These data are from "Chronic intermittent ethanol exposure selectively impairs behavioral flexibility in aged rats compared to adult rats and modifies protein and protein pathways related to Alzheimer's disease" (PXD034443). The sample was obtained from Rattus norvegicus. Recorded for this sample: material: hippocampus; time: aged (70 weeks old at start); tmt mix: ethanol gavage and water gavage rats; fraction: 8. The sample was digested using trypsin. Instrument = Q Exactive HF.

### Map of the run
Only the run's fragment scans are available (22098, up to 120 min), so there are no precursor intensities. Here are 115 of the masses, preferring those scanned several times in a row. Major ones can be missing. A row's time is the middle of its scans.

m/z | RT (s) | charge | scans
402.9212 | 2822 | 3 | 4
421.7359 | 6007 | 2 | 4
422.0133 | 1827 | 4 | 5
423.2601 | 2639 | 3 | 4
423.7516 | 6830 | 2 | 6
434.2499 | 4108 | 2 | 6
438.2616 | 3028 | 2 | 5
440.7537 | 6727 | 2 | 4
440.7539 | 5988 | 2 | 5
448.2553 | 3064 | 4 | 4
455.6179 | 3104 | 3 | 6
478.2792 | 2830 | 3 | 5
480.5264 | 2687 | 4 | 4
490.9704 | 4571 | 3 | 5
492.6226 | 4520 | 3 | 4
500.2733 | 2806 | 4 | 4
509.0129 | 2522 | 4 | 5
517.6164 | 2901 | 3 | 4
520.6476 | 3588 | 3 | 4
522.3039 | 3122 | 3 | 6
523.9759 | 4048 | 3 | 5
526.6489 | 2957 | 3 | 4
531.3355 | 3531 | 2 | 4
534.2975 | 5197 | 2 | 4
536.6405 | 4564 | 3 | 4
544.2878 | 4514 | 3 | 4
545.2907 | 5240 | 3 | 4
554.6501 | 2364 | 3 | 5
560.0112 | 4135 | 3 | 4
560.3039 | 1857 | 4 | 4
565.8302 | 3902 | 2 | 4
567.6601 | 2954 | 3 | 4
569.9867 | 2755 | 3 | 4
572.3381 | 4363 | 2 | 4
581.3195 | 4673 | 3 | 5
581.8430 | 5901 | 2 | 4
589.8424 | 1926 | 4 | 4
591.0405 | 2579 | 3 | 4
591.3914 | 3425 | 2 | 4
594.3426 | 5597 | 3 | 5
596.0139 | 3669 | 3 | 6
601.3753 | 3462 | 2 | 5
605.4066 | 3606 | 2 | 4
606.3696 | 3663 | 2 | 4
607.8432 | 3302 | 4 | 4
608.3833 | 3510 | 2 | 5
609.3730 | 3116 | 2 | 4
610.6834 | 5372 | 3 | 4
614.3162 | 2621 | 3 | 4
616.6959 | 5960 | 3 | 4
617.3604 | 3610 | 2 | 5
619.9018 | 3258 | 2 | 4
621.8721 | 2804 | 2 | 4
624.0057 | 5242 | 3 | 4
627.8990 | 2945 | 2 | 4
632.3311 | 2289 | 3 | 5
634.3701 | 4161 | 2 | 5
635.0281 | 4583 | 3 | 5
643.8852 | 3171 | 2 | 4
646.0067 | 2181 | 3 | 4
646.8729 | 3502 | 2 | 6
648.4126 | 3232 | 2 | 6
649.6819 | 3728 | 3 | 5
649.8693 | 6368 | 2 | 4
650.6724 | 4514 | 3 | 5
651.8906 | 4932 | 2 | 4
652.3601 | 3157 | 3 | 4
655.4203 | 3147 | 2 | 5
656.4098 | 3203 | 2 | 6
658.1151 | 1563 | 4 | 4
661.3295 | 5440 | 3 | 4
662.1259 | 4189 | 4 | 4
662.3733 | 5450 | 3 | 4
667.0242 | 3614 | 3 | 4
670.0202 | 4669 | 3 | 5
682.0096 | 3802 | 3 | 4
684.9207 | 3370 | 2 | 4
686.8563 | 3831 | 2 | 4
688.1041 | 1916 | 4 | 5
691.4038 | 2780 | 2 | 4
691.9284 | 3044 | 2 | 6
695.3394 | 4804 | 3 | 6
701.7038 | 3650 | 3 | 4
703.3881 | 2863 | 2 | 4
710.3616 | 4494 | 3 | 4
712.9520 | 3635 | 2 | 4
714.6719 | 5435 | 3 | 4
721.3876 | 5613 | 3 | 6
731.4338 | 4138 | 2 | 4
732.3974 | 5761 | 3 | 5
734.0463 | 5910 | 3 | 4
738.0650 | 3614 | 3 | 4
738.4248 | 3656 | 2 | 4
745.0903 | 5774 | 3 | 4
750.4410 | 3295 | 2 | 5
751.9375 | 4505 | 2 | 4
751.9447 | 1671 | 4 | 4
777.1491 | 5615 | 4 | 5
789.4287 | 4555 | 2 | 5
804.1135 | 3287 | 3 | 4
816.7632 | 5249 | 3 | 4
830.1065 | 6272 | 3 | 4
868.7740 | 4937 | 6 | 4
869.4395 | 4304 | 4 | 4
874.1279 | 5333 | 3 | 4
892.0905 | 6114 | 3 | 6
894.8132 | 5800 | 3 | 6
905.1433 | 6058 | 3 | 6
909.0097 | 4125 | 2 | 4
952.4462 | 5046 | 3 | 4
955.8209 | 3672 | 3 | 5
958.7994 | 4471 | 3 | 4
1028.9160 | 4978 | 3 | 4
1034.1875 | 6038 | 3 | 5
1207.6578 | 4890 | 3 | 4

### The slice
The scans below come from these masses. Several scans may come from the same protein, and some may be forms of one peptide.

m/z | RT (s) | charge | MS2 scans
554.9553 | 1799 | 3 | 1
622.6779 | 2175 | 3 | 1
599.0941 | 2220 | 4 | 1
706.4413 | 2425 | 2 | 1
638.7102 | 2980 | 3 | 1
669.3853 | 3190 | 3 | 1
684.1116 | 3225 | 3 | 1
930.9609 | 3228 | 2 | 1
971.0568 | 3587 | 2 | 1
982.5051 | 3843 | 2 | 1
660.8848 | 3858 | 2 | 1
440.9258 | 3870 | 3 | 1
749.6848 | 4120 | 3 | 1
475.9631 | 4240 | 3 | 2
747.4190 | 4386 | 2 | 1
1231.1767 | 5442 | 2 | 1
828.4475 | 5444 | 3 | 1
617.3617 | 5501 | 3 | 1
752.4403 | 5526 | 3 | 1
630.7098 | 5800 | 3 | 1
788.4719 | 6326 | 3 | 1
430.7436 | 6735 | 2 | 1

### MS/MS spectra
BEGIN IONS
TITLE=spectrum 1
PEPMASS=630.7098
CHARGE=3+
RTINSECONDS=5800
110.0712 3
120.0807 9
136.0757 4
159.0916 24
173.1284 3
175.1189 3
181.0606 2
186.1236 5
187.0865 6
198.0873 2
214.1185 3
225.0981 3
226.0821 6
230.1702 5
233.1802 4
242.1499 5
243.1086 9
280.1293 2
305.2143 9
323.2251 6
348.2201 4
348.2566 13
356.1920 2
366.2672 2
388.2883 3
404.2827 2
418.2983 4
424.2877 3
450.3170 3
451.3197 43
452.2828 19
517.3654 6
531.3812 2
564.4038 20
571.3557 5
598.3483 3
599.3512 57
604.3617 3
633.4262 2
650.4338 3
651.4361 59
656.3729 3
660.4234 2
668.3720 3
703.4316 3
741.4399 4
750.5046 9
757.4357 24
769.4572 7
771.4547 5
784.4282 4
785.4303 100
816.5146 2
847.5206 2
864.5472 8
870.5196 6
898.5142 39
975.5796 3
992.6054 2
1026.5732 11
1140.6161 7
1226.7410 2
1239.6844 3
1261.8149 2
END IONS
Peak identities: 451.3197 (y1), 564.4038 (y2), 651.4361 (y3), 750.5046 (y4), 864.5472 (y5), 992.6054 (y6), 452.2828 (b1), 599.3512 (b2), 785.4303 (b3), 898.5142 (b4), 1026.5732 (b5), 1140.6161 (b6), 1239.6844 (b7), 633.4262 (y3-H2O), 847.5206 (y5-NH3), 975.5796 (y6-NH3), 424.2877 (a1), 571.3557 (a2), 757.4357 (a3), 870.5196 (a4), 186.1236 (int(NV-CO)), 214.1185 (int(NV)), 242.1499 (int(IQ)), 243.1086 (int(QN)), 356.1920 (int(IQN)), 120.0807 (imm F), 159.0916 (imm W), 305.2143 (intact tag)
Putative IDs:
- (tmtpro)-FFWIQNVSLK(tmtpro)	99%
Source protein: Ribosomal protein S6 kinase related (Bltp2, F1LSX1)

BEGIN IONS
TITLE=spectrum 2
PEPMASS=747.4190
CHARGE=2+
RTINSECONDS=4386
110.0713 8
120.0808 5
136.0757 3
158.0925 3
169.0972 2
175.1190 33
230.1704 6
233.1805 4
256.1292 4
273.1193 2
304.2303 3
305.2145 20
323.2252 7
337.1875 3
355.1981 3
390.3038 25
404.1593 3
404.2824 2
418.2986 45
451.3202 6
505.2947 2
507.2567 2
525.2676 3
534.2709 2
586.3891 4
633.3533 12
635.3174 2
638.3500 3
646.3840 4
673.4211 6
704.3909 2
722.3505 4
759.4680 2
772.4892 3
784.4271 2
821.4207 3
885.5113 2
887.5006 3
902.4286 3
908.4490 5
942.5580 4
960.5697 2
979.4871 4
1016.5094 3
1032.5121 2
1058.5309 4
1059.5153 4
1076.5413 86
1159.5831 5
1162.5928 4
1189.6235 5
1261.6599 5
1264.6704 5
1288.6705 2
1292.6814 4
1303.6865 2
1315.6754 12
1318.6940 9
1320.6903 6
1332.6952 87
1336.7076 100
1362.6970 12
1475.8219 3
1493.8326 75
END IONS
Peak identities: 175.1190 (y1), 534.2709 (y4), 635.3174 (y5), 722.3505 (y6), 821.4207 (y7), 908.4490 (y8), 979.4871 (y9), 1076.5413 (y10), 418.2986 (b1), 586.3891 (b3), 673.4211 (b4), 772.4892 (b5), 960.5697 (b7), 158.0925 (y1-NH3), 273.1193 (y2-NH3), 404.1593 (y3-NH3), 1058.5309 (y10-H2O), 1059.5153 (y10-NH3), 942.5580 (b7-H2O), 390.3038 (a1), 1493.8326 (precursor), 256.1292 (int(PAS)), 355.1981 (int(PASV)), 305.2145 (intact tag)
Putative IDs:
- (tmtpro)-LPASVSTIMDR	99%
Source protein: Aminopeptidase N (Anpep, P15684)

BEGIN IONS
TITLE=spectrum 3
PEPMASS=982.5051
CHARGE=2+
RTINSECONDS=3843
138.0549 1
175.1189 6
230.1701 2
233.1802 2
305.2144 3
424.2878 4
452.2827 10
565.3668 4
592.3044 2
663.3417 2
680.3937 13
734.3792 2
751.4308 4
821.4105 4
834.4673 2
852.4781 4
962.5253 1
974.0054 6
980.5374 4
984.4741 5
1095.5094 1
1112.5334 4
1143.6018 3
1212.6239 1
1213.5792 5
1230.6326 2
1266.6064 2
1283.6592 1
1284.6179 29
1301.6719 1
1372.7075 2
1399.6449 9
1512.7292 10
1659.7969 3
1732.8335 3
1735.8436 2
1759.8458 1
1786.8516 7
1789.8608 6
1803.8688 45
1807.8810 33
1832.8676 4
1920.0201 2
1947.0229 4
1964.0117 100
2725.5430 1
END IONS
Peak identities: 175.1189 (y1), 592.3044 (y6), 663.3417 (y7), 734.3792 (y8), 821.4105 (y9), 984.4741 (y10), 1112.5334 (y11), 1213.5792 (y12), 1284.6179 (y13), 1399.6449 (y14), 1512.7292 (y15), 452.2827 (b1), 565.3668 (b2), 680.3937 (b3), 751.4308 (b4), 852.4781 (b5), 980.5374 (b6), 1143.6018 (b7), 1230.6326 (b8), 1301.6719 (b9), 1372.7075 (b10), 1095.5094 (y11-NH3), 1266.6064 (y13-H2O), 834.4673 (b5-H2O), 962.5253 (b6-H2O), 1212.6239 (b8-H2O), 1283.6592 (b9-H2O), 424.2878 (a1), 1964.0117 (precursor), 305.2144 (intact tag)
Putative IDs:
- (tmtpro)-FLDATQYSAAGSSSVR	99%
Source protein: Exocyst complex component 4 (Exoc4, Q62824)

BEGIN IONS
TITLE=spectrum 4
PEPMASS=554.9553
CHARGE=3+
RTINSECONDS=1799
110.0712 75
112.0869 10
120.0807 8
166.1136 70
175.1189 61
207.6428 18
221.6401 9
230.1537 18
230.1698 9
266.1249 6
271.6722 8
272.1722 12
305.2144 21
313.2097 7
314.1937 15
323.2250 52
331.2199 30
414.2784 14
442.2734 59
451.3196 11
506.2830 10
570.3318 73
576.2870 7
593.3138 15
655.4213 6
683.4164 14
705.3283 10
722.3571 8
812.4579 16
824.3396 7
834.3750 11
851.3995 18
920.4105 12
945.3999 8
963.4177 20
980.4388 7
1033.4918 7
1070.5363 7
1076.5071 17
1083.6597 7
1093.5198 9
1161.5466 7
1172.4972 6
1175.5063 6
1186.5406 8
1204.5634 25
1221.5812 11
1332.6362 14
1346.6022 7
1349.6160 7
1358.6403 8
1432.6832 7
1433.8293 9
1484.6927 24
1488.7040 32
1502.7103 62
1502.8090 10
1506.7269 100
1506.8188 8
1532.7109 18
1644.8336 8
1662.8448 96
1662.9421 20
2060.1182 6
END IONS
Peak identities: 175.1189 (y1), 331.2199 (y2), 166.1136 (y2^2+), 593.3138 (y4), 722.3571 (y5), 851.3995 (y6), 980.4388 (y7), 1093.5198 (y8), 1221.5812 (y9), 442.2734 (b1), 221.6401 (b1^2+), 570.3318 (b2), 683.4164 (b3), 812.4579 (b4), 1070.5363 (b6), 1332.6362 (b8), 313.2097 (y2-H2O), 314.1937 (y2-NH3), 576.2870 (y4-NH3), 705.3283 (y5-NH3), 834.3750 (y6-NH3), 963.4177 (y7-NH3), 1076.5071 (y8-NH3), 1204.5634 (y9-NH3), 414.2784 (a1), 655.4213 (a3), 1662.8448 (precursor), 110.0712 (imm H), 112.0869 (imm R-NH3), 120.0807 (imm F), 305.2144 (intact tag)
Putative IDs:
- (tmtpro)-HQIEEEFDRR	99%
Source protein: Huntingtin (Htt, P51111)

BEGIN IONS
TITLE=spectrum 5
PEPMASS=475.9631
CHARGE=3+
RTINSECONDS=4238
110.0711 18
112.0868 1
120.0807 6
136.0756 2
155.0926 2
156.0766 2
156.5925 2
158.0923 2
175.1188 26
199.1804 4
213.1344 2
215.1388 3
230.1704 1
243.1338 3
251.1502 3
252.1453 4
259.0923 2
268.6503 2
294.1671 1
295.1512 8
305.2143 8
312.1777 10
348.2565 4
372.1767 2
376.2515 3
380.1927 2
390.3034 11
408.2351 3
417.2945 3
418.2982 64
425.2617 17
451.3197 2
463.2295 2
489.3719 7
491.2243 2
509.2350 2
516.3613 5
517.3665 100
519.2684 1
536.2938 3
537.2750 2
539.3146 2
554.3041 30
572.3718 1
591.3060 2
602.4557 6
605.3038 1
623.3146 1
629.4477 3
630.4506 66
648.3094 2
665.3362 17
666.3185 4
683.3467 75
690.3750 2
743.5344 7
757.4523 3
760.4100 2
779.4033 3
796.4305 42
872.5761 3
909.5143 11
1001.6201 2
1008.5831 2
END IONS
Peak identities: 175.1188 (y1), 312.1777 (y2), 156.5925 (y2^2+), 425.2617 (y3), 213.1344 (y3^2+), 554.3041 (y4), 683.3467 (y5), 796.4305 (y6), 909.5143 (y7), 1008.5831 (y8), 418.2982 (b1), 517.3665 (b2), 630.4506 (b3), 743.5344 (b4), 872.5761 (b5), 1001.6201 (b6), 158.0923 (y1-NH3), 294.1671 (y2-H2O), 295.1512 (y2-NH3), 408.2351 (y3-NH3), 536.2938 (y4-H2O), 537.2750 (y4-NH3), 268.6503 (y4-H2O^2+), 665.3362 (y5-H2O), 666.3185 (y5-NH3), 779.4033 (y6-NH3), 390.3034 (a1), 489.3719 (a2), 602.4557 (a3), 215.1388 (int(IE-CO)), 243.1338 (int(IE)), 251.1502 (int(LH)), 259.0923 (int(EE)), 372.1767 (int(IEE)), 380.1927 (int(ELH)), 509.2350 (int(EELH)), 110.0711 (imm H), 112.0868 (imm R-NH3), 305.2143 (intact tag)
Putative IDs:
- (tmtpro)-LVLIEELHR	99%
Source protein: Exocyst complex component 4 (Exoc4, Q62824)

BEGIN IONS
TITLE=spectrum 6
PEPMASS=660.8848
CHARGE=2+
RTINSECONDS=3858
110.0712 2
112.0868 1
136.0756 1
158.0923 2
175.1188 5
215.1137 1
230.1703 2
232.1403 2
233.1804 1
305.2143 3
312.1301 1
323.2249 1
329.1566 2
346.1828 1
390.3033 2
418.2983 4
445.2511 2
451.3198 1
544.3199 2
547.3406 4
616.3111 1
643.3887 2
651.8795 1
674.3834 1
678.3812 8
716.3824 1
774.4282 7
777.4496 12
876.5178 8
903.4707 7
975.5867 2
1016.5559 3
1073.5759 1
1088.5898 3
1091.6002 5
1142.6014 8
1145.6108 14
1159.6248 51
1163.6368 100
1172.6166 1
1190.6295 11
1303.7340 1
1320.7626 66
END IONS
Peak identities: 175.1188 (y1), 232.1403 (y2), 346.1828 (y3), 445.2511 (y4), 544.3199 (y5), 643.3887 (y6), 774.4282 (y7), 903.4707 (y8), 418.2983 (b1), 547.3406 (b2), 678.3812 (b3), 777.4496 (b4), 876.5178 (b5), 975.5867 (b6), 158.0923 (y1-NH3), 215.1137 (y2-NH3), 329.1566 (y3-NH3), 390.3033 (a1), 651.8795 (precursor-H2O^2+), 1320.7626 (precursor), 112.0868 (imm R-NH3), 305.2143 (intact tag)
Putative IDs:
- (tmtpro)-LEMVVVNGR	99%
Source protein: Neurofascin (Nfasc, A6IC59)

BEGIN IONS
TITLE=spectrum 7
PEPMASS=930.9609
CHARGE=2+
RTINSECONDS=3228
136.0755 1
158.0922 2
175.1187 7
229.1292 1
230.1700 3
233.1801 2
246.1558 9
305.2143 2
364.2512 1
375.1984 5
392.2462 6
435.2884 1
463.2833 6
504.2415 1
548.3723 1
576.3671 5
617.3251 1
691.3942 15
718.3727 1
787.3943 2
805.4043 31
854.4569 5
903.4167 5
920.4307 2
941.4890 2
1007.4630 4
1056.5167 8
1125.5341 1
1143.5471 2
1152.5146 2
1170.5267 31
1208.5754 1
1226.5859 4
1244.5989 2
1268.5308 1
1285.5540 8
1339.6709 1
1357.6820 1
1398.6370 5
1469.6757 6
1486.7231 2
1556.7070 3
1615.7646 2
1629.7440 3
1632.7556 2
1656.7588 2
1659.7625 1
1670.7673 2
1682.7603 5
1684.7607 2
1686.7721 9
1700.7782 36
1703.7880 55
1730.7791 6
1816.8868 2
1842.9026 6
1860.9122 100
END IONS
Peak identities: 175.1187 (y1), 246.1558 (y2), 375.1984 (y3), 504.2415 (y4), 617.3251 (y5), 718.3727 (y6), 805.4043 (y7), 920.4307 (y8), 1007.4630 (y9), 1170.5267 (y10), 1285.5540 (y11), 1398.6370 (y12), 1469.6757 (y13), 392.2462 (b1), 463.2833 (b2), 576.3671 (b3), 691.3942 (b4), 854.4569 (b5), 941.4890 (b6), 1056.5167 (b7), 1143.5471 (b8), 1244.5989 (b9), 1357.6820 (b10), 1486.7231 (b11), 1615.7646 (b12), 158.0922 (y1-NH3), 229.1292 (y2-NH3), 787.3943 (y7-H2O), 1152.5146 (y10-H2O), 1268.5308 (y11-NH3), 1125.5341 (b8-H2O), 1226.5859 (b9-H2O), 1339.6709 (b10-H2O), 364.2512 (a1), 435.2884 (a2), 548.3723 (a3), 1860.9122 (precursor), 136.0755 (imm Y), 305.2143 (intact tag)
Putative IDs:
- (tmtpro)-SAIDYSDSTLEEAR	99%
Source protein: cysteine--tRNA ligase (Cars2, A0A8I5ZXZ9)

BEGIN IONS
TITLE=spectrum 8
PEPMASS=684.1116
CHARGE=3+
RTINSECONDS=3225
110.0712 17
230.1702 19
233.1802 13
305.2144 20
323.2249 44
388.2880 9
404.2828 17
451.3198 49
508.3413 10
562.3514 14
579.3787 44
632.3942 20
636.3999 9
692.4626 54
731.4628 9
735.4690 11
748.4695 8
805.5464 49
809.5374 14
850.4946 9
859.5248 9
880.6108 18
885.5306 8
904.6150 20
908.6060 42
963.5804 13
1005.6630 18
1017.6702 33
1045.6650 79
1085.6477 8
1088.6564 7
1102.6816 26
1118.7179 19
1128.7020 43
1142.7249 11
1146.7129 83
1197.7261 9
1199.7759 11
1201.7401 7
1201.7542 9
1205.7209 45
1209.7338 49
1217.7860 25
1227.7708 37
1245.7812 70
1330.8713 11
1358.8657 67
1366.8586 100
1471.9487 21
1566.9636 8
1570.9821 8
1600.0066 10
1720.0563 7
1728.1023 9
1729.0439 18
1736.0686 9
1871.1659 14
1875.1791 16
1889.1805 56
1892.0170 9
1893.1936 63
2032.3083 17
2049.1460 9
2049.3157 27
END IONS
Peak identities: none made
Putative IDs: no reliable match

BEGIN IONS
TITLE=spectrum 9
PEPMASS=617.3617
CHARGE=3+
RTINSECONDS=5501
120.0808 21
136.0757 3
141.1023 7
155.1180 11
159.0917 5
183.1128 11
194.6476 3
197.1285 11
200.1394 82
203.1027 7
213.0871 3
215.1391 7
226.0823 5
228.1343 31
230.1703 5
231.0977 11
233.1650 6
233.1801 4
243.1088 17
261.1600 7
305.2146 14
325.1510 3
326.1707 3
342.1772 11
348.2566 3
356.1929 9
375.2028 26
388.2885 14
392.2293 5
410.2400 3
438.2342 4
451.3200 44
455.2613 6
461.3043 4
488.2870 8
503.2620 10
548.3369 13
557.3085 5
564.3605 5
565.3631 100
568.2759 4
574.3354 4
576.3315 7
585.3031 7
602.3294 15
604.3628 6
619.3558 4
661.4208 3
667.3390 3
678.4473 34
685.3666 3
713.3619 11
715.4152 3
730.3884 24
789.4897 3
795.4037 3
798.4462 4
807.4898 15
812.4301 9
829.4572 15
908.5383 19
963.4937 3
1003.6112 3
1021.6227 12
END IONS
Peak identities: 451.3200 (y1), 565.3631 (y2), 678.4473 (y3), 807.4898 (y4), 908.5383 (y5), 1021.6227 (y6), 228.1343 (b2), 375.2028 (b3), 488.2870 (b4), 602.3294 (b5), 730.3884 (b6), 829.4572 (b7), 548.3369 (y2-NH3), 661.4208 (y3-NH3), 1003.6112 (y6-H2O), 585.3031 (b5-NH3), 713.3619 (b6-NH3), 812.4301 (b7-NH3), 200.1394 (a2), 574.3354 (a5), 197.1285 (int(LT-H2O)), 203.1027 (int(TE-CO)), 213.0871 (int(TE-H2O)), 215.1391 (int(LT)), 231.0977 (int(TE)), 233.1650 (int(IF-CO)), 243.1088 (int(NQ)), 261.1600 (int(IF)), 342.1772 (int(NQV)), 356.1929 (int(LNQ)), 455.2613 (int(LNQV)), 503.2620 (int(FLNQ)), 120.0808 (imm F), 305.2146 (intact tag)
Putative IDs:
- NIFLNQVLTEINK(tmtpro)	99%
Source protein: Exocyst complex component 4 (Exoc4, Q62824)

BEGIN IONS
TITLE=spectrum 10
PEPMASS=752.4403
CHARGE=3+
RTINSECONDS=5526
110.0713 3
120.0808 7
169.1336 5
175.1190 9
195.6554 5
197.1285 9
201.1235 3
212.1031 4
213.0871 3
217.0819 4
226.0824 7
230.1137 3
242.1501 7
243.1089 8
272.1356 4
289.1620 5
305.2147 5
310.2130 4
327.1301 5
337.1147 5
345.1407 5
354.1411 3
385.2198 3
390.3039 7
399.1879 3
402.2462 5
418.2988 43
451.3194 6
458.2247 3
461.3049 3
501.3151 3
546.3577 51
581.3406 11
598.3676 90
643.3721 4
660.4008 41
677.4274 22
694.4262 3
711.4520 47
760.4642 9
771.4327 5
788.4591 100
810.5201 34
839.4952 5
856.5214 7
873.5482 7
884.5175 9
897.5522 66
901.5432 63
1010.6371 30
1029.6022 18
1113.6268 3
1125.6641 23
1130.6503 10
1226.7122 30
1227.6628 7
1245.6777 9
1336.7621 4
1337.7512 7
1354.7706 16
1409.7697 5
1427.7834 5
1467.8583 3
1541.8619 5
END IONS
Peak identities: 175.1190 (y1), 289.1620 (y2), 402.2462 (y3), 501.3151 (y4), 598.3676 (y5), 711.4520 (y6), 810.5201 (y7), 897.5522 (y8), 1010.6371 (y9), 1125.6641 (y10), 1226.7122 (y11), 1354.7706 (y12), 1467.8583 (y13), 418.2988 (b1), 546.3577 (b2), 660.4008 (b3), 788.4591 (b4), 901.5432 (b5), 1029.6022 (b6), 1130.6503 (b7), 1245.6777 (b8), 272.1356 (y2-NH3), 385.2198 (y3-NH3), 581.3406 (y5-NH3), 694.4262 (y6-NH3), 1336.7621 (y12-H2O), 1337.7512 (y12-NH3), 643.3721 (b3-NH3), 771.4327 (b4-NH3), 884.5175 (b5-NH3), 1113.6268 (b7-NH3), 1227.6628 (b8-H2O), 1427.7834 (b10-H2O), 390.3039 (a1), 760.4642 (a4), 873.5482 (a5), 169.1336 (int(PV-CO)), 197.1285 (int(PV)), 201.1235 (int(LS)), 212.1031 (int(QT-H2O)), 217.0819 (int(TD)), 230.1137 (int(QT)), 242.1501 (int(QL)), 243.1089 (int(QN)), 310.2130 (int(VIP)), 327.1301 (int(QTD-H2O)), 345.1407 (int(QTD)), 458.2247 (int(LQTD)), 305.2147 (intact tag)
Putative IDs:
- (tmtpro)-IQNQLQTDLSVIPVINR	99%
Source protein: Aminopeptidase N (Anpep, P15684)

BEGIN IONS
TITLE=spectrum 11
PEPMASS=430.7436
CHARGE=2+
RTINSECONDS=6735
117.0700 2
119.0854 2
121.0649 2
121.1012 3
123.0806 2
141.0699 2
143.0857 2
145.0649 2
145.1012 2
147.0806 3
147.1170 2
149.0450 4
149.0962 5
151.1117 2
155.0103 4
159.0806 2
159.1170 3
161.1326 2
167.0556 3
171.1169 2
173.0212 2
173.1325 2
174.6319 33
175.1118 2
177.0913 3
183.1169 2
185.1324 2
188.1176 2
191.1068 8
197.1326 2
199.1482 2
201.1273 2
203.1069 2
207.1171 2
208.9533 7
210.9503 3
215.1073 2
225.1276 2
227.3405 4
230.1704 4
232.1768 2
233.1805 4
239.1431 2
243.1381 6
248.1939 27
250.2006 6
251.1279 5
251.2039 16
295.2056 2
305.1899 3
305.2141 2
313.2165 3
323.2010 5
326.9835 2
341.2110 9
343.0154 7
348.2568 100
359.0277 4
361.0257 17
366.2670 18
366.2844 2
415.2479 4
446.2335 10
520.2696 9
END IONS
Peak identities: none made
Putative IDs: not identified

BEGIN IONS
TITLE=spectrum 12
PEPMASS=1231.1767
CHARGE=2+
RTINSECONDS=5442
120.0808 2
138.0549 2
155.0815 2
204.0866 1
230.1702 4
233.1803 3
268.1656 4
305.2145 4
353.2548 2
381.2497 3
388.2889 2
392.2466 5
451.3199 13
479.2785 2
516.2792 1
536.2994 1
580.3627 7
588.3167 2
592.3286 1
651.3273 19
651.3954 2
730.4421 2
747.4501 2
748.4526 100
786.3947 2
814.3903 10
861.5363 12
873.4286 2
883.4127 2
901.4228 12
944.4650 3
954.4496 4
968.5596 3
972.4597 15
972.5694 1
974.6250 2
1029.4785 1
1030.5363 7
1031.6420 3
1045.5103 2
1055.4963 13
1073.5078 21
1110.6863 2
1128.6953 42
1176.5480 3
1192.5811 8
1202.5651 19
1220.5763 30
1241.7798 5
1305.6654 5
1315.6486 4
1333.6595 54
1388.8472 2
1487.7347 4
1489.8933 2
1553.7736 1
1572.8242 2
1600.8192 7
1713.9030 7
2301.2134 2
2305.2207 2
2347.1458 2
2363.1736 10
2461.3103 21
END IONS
Peak identities: 451.3199 (y1), 580.3627 (y2), 651.3954 (y3), 748.4526 (y4), 861.5363 (y5), 974.6250 (y6), 1031.6420 (y7), 1128.6953 (y8), 1241.7798 (y9), 1388.8472 (y10), 1489.8933 (y11), 392.2466 (b1), 479.2785 (b2), 536.2994 (b3), 651.3273 (b4), 814.3903 (b5), 901.4228 (b6), 972.4597 (b7), 1073.5078 (b8), 1220.5763 (b9), 1333.6595 (b10), 1487.7347 (b12), 1600.8192 (b13), 1713.9030 (b14), 730.4421 (y4-H2O), 1110.6863 (y8-H2O), 883.4127 (b6-H2O), 954.4496 (b7-H2O), 1055.4963 (b8-H2O), 1202.5651 (b9-H2O), 1315.6486 (b10-H2O), 786.3947 (a5), 873.4286 (a6), 944.4650 (a7), 1045.5103 (a8), 1192.5811 (a9), 1305.6654 (a10), 1572.8242 (a13), 155.0815 (int(PG)), 268.1656 (int(LPG)), 381.2497 (int(LPGL)), 120.0808 (imm F), 305.2145 (intact tag)
Putative IDs:
- (tmtpro)-SSGDYSATFLPGLIPAEK(tmtpro)	99%
Source protein: Deubiquitinating protein VCPIP1 (Vcpip1, Q8CF97)

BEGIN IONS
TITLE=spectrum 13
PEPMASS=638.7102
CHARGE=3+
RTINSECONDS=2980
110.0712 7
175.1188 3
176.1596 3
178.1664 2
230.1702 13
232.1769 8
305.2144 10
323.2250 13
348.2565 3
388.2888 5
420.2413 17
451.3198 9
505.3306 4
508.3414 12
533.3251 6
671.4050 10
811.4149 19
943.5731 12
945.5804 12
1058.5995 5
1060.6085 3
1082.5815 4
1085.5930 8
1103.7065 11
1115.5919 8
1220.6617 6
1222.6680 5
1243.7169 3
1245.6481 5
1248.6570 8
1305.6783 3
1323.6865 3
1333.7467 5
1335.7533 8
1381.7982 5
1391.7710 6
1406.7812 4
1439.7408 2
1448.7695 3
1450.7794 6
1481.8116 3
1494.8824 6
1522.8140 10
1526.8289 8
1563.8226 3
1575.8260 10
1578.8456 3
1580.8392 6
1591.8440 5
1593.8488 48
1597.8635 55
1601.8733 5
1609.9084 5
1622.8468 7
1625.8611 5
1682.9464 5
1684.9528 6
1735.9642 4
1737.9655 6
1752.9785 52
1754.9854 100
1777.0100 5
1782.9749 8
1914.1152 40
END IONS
Peak identities: 451.3198 (y1), 508.3414 (y2), 671.4050 (y3), 1103.7065 (y4), 1381.7982 (y6), 1494.8824 (y7), 420.2413 (b1), 533.3251 (b2), 811.4149 (b4), 1243.7169 (b5), 1406.7812 (b6), 505.3306 (a2), 1914.1152 (precursor), 305.2144 (intact tag)
Putative IDs:
- (tmtpro)-DIYDK(tmtpro)YGK(tmtpro)	99%
Source protein: DnaJ homolog subfamily B member 6 (Dnajb6, Q6AYU3)

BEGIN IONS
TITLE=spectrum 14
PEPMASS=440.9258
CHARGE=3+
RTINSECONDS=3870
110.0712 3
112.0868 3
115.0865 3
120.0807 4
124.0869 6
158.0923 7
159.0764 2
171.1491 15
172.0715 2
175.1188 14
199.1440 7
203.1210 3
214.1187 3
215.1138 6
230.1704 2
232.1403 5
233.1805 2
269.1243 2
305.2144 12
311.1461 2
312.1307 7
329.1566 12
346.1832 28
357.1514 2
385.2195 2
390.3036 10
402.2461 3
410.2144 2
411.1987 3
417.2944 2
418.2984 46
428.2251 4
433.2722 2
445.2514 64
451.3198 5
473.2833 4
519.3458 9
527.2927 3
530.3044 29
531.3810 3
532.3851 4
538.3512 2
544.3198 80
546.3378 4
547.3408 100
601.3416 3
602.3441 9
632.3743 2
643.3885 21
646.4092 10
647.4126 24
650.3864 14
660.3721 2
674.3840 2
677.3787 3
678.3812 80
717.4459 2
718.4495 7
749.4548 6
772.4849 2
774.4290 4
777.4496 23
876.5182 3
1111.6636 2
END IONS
The same neutral mass as scan 6, at another charge and at about the same time. Shared peaks include that scan's b5, y1, y2, y3, y4, y5, y6 and y7.
Peak identities: 175.1188 (y1), 232.1403 (y2), 346.1832 (y3), 445.2514 (y4), 544.3198 (y5), 643.3885 (y6), 774.4290 (y7), 418.2984 (b1), 547.3408 (b2), 678.3812 (b3), 777.4496 (b4), 876.5182 (b5), 158.0923 (y1-NH3), 215.1138 (y2-NH3), 329.1566 (y3-NH3), 428.2251 (y4-NH3), 527.2927 (y5-NH3), 660.3721 (b3-H2O), 390.3036 (a1), 519.3458 (a2), 650.3864 (a3), 749.4548 (a4), 171.1491 (int(VV-CO)), 172.0715 (int(NG)), 199.1440 (int(VV)), 214.1187 (int(VN)), 112.0868 (imm R-NH3), 305.2144 (intact tag)
Putative IDs:
- (tmtpro)-LEMVVVNGR	99%
Source protein: Neurofascin (Nfasc, A6IC59)
Apparently also in the isolation window: (tmtpro)-LLDAAGANLR, 3+, precursor 439.93. Ions: 402.2461 (y3), 473.2833 (y4), 530.3044 (y5), 531.3810 (b2), 601.3416 (y6), 646.4092 (b3), 717.4459 (b4)

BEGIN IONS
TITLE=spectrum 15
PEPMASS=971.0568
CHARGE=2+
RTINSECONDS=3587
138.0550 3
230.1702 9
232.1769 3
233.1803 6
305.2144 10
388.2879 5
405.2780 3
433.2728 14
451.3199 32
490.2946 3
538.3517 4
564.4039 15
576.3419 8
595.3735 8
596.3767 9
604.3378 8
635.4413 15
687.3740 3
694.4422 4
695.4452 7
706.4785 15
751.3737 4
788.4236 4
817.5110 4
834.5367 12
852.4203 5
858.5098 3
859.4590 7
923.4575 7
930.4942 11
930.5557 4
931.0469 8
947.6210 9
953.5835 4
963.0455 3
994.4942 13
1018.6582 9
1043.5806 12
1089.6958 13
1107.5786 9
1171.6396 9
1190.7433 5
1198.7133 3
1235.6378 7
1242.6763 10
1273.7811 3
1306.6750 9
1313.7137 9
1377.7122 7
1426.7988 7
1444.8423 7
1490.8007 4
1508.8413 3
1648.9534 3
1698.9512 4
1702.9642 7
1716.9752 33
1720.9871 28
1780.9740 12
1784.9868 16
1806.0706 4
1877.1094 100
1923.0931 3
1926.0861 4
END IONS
Peak identities: 451.3199 (y1), 564.4039 (y2), 635.4413 (y3), 706.4785 (y4), 834.5367 (y5), 947.6210 (y6), 1018.6582 (y7), 1089.6958 (y8), 1190.7433 (y9), 1508.8413 (y12), 433.2728 (b1), 490.2946 (b2), 604.3378 (b3), 751.3737 (b4), 852.4203 (b5), 923.4575 (b6), 994.4942 (b7), 1107.5786 (b8), 1235.6378 (b9), 1306.6750 (b10), 1377.7122 (b11), 1490.8007 (b12), 817.5110 (y5-NH3), 1273.7811 (y10-CH4SO), 1444.8423 (y12-CH4SO), 687.3740 (b4-CH4SO), 788.4236 (b5-CH4SO), 859.4590 (b6-CH4SO), 930.4942 (b7-CH4SO), 1043.5806 (b8-CH4SO), 1171.6396 (b9-CH4SO), 1242.6763 (b10-CH4SO), 1313.7137 (b11-CH4SO), 1426.7988 (b12-CH4SO), 405.2780 (a1), 576.3419 (a3), 305.2144 (intact tag)
Putative IDs:
- (tmtpro)-QGNM(ox)TAALQAALK(tmtpro)	99%
Source protein: Actin-related protein 2/3 complex subunit 5 (Arpc5, Q4KLF8)

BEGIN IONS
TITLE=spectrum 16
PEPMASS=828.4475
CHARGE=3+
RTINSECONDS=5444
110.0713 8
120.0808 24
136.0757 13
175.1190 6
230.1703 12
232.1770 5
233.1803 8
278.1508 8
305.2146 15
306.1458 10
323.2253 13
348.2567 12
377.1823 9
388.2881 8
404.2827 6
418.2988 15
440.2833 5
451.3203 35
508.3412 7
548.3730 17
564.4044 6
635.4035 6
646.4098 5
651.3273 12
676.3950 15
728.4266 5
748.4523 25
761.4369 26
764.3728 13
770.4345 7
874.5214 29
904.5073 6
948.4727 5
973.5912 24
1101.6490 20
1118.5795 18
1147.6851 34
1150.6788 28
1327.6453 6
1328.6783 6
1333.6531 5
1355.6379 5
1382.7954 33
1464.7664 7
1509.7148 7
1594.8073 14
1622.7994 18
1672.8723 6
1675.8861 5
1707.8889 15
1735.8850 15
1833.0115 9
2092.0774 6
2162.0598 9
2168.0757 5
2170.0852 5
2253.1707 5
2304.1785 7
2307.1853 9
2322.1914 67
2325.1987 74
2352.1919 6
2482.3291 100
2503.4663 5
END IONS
Peak identities: none made
Putative IDs: no peptide assigned

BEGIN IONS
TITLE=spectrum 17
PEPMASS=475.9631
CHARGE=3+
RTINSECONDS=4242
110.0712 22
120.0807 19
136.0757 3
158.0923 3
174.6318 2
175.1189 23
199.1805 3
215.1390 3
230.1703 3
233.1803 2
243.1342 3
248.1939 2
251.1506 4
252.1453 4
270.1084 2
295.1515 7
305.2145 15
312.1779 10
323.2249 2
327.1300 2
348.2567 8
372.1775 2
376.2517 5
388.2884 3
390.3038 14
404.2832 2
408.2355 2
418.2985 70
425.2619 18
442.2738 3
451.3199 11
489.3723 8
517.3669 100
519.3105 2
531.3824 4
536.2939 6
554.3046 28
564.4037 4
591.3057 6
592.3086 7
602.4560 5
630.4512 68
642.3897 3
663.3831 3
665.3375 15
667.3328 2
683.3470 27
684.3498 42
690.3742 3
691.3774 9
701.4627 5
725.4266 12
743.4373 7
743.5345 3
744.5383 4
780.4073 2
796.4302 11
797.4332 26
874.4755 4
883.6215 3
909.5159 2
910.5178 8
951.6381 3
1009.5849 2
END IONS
Same precursor as scan 5 and at about the same time. The peaks in common include that scan's b4, y1, y2, y3, y4, y5, y6 and y7.
Peak identities: 175.1189 (y1), 312.1779 (y2), 425.2619 (y3), 554.3046 (y4), 683.3470 (y5), 796.4302 (y6), 909.5159 (y7), 418.2985 (b1), 517.3669 (b2), 630.4512 (b3), 743.5345 (b4), 158.0923 (y1-NH3), 295.1515 (y2-NH3), 408.2355 (y3-NH3), 536.2939 (y4-H2O), 665.3375 (y5-H2O), 390.3038 (a1), 489.3723 (a2), 602.4560 (a3), 215.1390 (int(IE-CO)), 243.1342 (int(IE)), 251.1506 (int(LH)), 372.1775 (int(IEE)), 110.0712 (imm H), 305.2145 (intact tag)
Putative IDs:
- (tmtpro)-LVLIEELHR	99%
Source protein: Exocyst complex component 4 (Exoc4, Q62824)

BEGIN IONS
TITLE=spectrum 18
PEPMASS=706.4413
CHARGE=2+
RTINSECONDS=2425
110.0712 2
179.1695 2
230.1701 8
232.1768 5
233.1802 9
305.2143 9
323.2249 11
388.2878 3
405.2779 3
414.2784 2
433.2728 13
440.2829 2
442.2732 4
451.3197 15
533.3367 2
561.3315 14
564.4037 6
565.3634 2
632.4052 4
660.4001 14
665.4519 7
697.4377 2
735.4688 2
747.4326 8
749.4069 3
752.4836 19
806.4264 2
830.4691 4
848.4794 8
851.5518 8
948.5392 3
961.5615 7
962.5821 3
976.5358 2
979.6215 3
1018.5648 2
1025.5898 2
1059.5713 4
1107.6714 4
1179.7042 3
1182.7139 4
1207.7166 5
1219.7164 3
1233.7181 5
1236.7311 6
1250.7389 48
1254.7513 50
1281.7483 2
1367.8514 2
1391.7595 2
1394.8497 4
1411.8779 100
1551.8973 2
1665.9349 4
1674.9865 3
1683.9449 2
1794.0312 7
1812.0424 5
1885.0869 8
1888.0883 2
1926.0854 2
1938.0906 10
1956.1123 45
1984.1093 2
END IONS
Peak identities: 451.3197 (y1), 564.4037 (y2), 665.4519 (y3), 752.4836 (y4), 851.5518 (y5), 433.2728 (b1), 561.3315 (b2), 660.4001 (b3), 747.4326 (b4), 848.4794 (b5), 961.5615 (b6), 962.5821 (y6-NH3), 830.4691 (b5-H2O), 405.2779 (a1), 533.3367 (a2), 632.4052 (a3), 697.4377 (precursor-H2O^2+), 1411.8779 (precursor), 305.2143 (intact tag)
Putative IDs:
- (tmtpro)-QQVSTLK(tmtpro)	99%
Source protein: General vesicular transport factor p115 (Uso1, P41542)

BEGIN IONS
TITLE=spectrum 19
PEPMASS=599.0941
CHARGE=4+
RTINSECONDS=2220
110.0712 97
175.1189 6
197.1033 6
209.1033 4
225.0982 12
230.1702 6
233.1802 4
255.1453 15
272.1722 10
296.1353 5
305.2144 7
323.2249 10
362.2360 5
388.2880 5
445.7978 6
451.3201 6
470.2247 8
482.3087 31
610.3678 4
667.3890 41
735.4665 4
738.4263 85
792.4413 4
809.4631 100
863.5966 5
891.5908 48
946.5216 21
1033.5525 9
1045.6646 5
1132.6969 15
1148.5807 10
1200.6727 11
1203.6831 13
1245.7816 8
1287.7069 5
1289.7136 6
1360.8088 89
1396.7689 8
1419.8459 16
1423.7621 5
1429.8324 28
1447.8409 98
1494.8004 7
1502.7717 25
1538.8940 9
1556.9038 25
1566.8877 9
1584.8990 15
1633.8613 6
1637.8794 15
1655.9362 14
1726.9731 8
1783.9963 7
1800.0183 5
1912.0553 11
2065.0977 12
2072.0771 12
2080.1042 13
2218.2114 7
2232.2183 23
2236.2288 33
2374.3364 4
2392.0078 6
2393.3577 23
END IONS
Peak identities: 175.1189 (y1), 272.1722 (y2), 482.3087 (y4), 610.3678 (y5), 667.3890 (y6), 738.4263 (y7), 809.4631 (y8), 946.5216 (y9), 1033.5525 (y10), 1148.5807 (y11), 1502.7717 (y15), 362.2360 (b1), 891.5908 (b3), 1045.6646 (b5), 1132.6969 (b6), 1245.7816 (b7), 1360.8088 (b8), 1447.8409 (b9), 1584.8990 (b10), 1655.9362 (b11), 1726.9731 (b12), 1783.9963 (b13), 1912.0553 (b14), 255.1453 (y2-NH3), 792.4413 (y8-NH3), 1429.8324 (b9-H2O), 1566.8877 (b10-H2O), 863.5966 (a3), 1419.8459 (a9), 1556.9038 (a10), 2393.3577 (precursor), 197.1033 (int(SH-CO)), 209.1033 (int(HA)), 225.0982 (int(SH)), 296.1353 (int(SHA)), 470.2247 (int(PGSLD)), 110.0712 (imm H), 305.2144 (intact tag)
Putative IDs:
- (tmtpro)-GPK(tmtpro)PGSLDSHAAGQPLPR	99%
Source protein: Phosphoinositide phospholipase C (Plch2, A0A8I6GE85)

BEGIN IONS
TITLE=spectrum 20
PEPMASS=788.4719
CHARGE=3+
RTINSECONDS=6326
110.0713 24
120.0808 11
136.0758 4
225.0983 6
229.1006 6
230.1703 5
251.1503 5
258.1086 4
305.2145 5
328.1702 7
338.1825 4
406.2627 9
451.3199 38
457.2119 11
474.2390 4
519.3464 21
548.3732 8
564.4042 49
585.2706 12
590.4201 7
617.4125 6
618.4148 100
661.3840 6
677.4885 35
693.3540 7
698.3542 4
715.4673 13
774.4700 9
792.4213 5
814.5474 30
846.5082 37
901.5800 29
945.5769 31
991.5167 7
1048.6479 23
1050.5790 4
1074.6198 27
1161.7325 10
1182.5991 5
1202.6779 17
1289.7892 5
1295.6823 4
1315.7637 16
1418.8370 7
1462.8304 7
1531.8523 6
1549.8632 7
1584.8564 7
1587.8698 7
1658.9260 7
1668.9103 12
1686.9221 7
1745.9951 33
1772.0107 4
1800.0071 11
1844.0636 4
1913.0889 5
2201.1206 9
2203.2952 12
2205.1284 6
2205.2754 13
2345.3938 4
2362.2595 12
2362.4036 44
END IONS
Peak identities: 451.3199 (y1), 564.4042 (y2), 677.4885 (y3), 814.5474 (y4), 901.5800 (y5), 1048.6479 (y6), 1161.7325 (y7), 1289.7892 (y8), 1418.8370 (y9), 1745.9951 (y12), 406.2627 (b1), 519.3464 (b2), 618.4148 (b3), 715.4673 (b4), 846.5082 (b5), 945.5769 (b6), 1074.6198 (b7), 1202.6779 (b8), 1315.7637 (b9), 1462.8304 (b10), 1549.8632 (b11), 1686.9221 (b12), 1800.0071 (b13), 1913.0889 (b14), 1531.8523 (b11-H2O), 1668.9103 (b12-H2O), 590.4201 (a3), 1658.9260 (a12), 1772.0107 (a13), 225.0983 (int(SH)), 229.1006 (int(PM)), 251.1503 (int(HL)), 258.1086 (int(EQ)), 328.1702 (int(VPM)), 338.1825 (int(SHL)), 457.2119 (int(PMVE)), 585.2706 (int(PMVEQ)), 698.3542 (int(PMVEQL)), 110.0713 (imm H), 120.0808 (imm F), 305.2145 (intact tag)
Putative IDs:
- (tmtpro)-TLVPMVEQLFSHLLK(tmtpro)	99%
Source protein: Huntingtin (Htt, P51111)

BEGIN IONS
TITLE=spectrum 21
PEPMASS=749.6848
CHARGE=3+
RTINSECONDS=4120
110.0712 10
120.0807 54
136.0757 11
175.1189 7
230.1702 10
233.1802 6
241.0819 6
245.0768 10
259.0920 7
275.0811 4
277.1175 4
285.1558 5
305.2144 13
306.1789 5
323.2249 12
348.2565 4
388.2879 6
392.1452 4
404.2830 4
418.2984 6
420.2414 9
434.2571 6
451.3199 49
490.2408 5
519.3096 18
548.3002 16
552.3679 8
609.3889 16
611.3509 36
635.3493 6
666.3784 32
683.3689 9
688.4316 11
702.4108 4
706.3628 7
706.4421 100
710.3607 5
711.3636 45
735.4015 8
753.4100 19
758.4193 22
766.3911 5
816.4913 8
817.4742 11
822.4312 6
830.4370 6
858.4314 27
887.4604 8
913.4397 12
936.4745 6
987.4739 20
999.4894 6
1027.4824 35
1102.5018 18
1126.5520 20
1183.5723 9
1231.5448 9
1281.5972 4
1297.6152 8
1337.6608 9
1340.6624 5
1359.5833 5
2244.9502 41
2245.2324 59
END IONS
Peak identities: 451.3199 (y1), 611.3509 (y2), 306.1789 (y2^2+), 758.4193 (y3), 887.4604 (y4), 434.2571 (b1), 548.3002 (b2), 711.3636 (b3), 858.4314 (b4), 987.4739 (b5), 1102.5018 (b6), 1231.5448 (b7), 683.3689 (a3), 830.4370 (a4), 392.1452 (int(FED)), 120.0807 (imm F), 136.0757 (imm Y), 305.2144 (intact tag)
Putative IDs:
- (tmtpro)-ENYFEDEEEFC(cam)K(tmtpro)	99%
Source protein: G protein-coupled receptor associated sorting protein 2 (Gprasp2, D4A542)
Apparently also in the isolation window: (tmtpro)-DVFSC(cam)NVGNLQPGTK(tmtpro), 3+, precursor 748.74. Ions: 519.3096 (b2), 552.3679 (y2), 609.3889 (y3), 666.3784 (b3), 706.4421 (y4), 753.4100 (b4), 913.4397 (b5), 1027.4824 (b6), 1126.5520 (b7), 1183.5723 (b8), 1297.6152 (b9)

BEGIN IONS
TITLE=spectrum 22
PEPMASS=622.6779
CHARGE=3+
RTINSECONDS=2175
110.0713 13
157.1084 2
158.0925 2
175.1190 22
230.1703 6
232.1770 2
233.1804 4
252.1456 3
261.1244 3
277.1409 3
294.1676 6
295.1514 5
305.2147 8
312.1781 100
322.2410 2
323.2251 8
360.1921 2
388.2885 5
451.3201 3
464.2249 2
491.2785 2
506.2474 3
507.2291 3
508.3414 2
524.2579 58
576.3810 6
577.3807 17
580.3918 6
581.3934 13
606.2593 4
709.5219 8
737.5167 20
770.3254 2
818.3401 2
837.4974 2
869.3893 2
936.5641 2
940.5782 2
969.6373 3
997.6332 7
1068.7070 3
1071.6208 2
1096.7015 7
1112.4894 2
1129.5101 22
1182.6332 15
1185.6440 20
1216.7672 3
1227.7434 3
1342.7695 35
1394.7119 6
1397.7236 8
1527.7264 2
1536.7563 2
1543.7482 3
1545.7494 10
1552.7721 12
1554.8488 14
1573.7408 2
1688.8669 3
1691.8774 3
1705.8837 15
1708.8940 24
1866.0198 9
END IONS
Peak identities: 175.1190 (y1), 312.1781 (y2), 524.2579 (y4), 770.3254 (y6), 869.3893 (y7), 1129.5101 (y9), 737.5167 (b1), 997.6332 (b3), 1096.7015 (b4), 1227.7434 (b5), 1342.7695 (b6), 1554.8488 (b8), 157.1084 (y1-H2O), 158.0925 (y1-NH3), 294.1676 (y2-H2O), 295.1514 (y2-NH3), 506.2474 (y4-H2O), 507.2291 (y4-NH3), 1112.4894 (y9-NH3), 709.5219 (a1), 969.6373 (a3), 1068.7070 (a4), 1866.0198 (precursor), 261.1244 (int(PY)), 360.1921 (int(PYV)), 606.2593 (int(PYVMD)), 110.0713 (imm H), 305.2147 (intact tag)
Putative IDs:
- (tmtpro)-K(tmtpro)PYVMDPDHR	99%
Source protein: AP-3 complex subunit beta (Ap3b2, A0ABK0LE23)

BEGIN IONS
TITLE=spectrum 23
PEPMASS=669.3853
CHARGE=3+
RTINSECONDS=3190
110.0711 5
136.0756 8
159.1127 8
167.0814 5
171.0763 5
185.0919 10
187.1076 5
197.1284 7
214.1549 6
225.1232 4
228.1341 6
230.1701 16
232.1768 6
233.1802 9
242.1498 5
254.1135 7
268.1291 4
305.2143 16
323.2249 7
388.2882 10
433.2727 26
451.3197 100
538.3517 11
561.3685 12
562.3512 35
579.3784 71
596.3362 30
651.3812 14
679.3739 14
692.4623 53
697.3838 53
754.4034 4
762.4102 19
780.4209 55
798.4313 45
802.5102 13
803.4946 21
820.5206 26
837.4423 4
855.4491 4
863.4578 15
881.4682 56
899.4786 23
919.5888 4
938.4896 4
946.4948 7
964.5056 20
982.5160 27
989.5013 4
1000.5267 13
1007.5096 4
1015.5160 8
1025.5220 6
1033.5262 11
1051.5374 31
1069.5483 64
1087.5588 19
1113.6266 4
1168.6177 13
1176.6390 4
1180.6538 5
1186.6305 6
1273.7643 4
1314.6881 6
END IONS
Peak identities: 451.3197 (y1), 579.3784 (y2), 692.4623 (y3), 820.5206 (y4), 919.5888 (y5), 433.2727 (b1), 596.3362 (b2), 697.3838 (b3), 798.4313 (b4), 899.4786 (b5), 1000.5267 (b6), 1087.5588 (b7), 1186.6305 (b8), 1314.6881 (b9), 561.3685 (y2-H2O), 562.3512 (y2-NH3), 802.5102 (y4-H2O), 803.4946 (y4-NH3), 679.3739 (b3-H2O), 780.4209 (b4-H2O), 881.4682 (b5-H2O), 982.5160 (b6-H2O), 1069.5483 (b7-H2O), 1168.6177 (b8-H2O), 159.1127 (int(SV-CO)), 187.1076 (int(SV)), 214.1549 (int(QL-CO)), 228.1341 (int(VQ)), 242.1498 (int(QL)), 136.0756 (imm Y), 305.2143 (intact tag)
Putative IDs:
- (tmtpro)-QYTTTTSVQLQK(tmtpro)	99%
Source protein: Huntingtin (Htt, P51111)

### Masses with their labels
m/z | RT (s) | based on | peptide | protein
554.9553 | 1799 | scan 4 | (tmtpro)-HQIEEEFDRR | Htt
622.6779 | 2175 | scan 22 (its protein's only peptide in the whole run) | (tmtpro)-K(tmtpro)PYVMDPDHR | Ap3b2 (rests on one peptide)
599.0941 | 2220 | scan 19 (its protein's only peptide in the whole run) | (tmtpro)-GPK(tmtpro)PGSLDSHAAGQPLPR | Plch2 (rests on one peptide)
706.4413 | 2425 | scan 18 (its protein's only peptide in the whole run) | (tmtpro)-QQVSTLK(tmtpro) | Uso1 (rests on one peptide)
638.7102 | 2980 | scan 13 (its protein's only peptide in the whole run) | (tmtpro)-DIYDK(tmtpro)YGK(tmtpro) | Dnajb6 (rests on one peptide)
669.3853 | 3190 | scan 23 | (tmtpro)-QYTTTTSVQLQK(tmtpro) | Htt
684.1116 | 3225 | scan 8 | unknown | -
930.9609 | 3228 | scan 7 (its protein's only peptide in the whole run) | (tmtpro)-SAIDYSDSTLEEAR | Cars2 (rests on one peptide)
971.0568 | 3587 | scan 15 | (tmtpro)-QGNM(ox)TAALQAALK(tmtpro) | Arpc5
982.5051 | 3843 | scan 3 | (tmtpro)-FLDATQYSAAGSSSVR | Exoc4
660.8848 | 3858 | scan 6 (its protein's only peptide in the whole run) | (tmtpro)-LEMVVVNGR | Nfasc (rests on one peptide)
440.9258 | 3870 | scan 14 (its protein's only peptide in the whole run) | (tmtpro)-LEMVVVNGR | Nfasc (rests on one peptide)
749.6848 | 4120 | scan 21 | (tmtpro)-ENYFEDEEEFC(cam)K(tmtpro) | Gprasp2
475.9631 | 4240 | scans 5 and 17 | (tmtpro)-LVLIEELHR | Exoc4
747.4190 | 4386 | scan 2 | (tmtpro)-LPASVSTIMDR | Anpep
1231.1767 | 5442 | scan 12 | (tmtpro)-SSGDYSATFLPGLIPAEK(tmtpro) | Vcpip1
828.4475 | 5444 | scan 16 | unknown | -
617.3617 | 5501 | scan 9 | NIFLNQVLTEINK(tmtpro) | Exoc4
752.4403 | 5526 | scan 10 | (tmtpro)-IQNQLQTDLSVIPVINR | Anpep
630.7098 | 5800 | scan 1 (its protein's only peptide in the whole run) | (tmtpro)-FFWIQNVSLK(tmtpro) | Bltp2 (rests on one peptide)
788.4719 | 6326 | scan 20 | (tmtpro)-TLVPMVEQLFSHLLK(tmtpro) | Htt
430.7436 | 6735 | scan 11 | unknown | -

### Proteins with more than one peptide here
- Scans 2 and 10: 2 peptides of Aminopeptidase N (Anpep, P15684). These scans cover residues 532-542 and 641-657 of its 965 residues.
- Scans 3, 5, 9 and 17: 3 peptides of Exocyst complex component 4 (Exoc4, Q62824). These scans cover residues 190-198, 242-257 and 535-547 of its 975 residues.
- Scans 4, 20 and 23: 3 peptides of Huntingtin (Htt, P51111). These scans cover residues 1104-1118, 1406-1417 and 3069-3078 of its 3110 residues.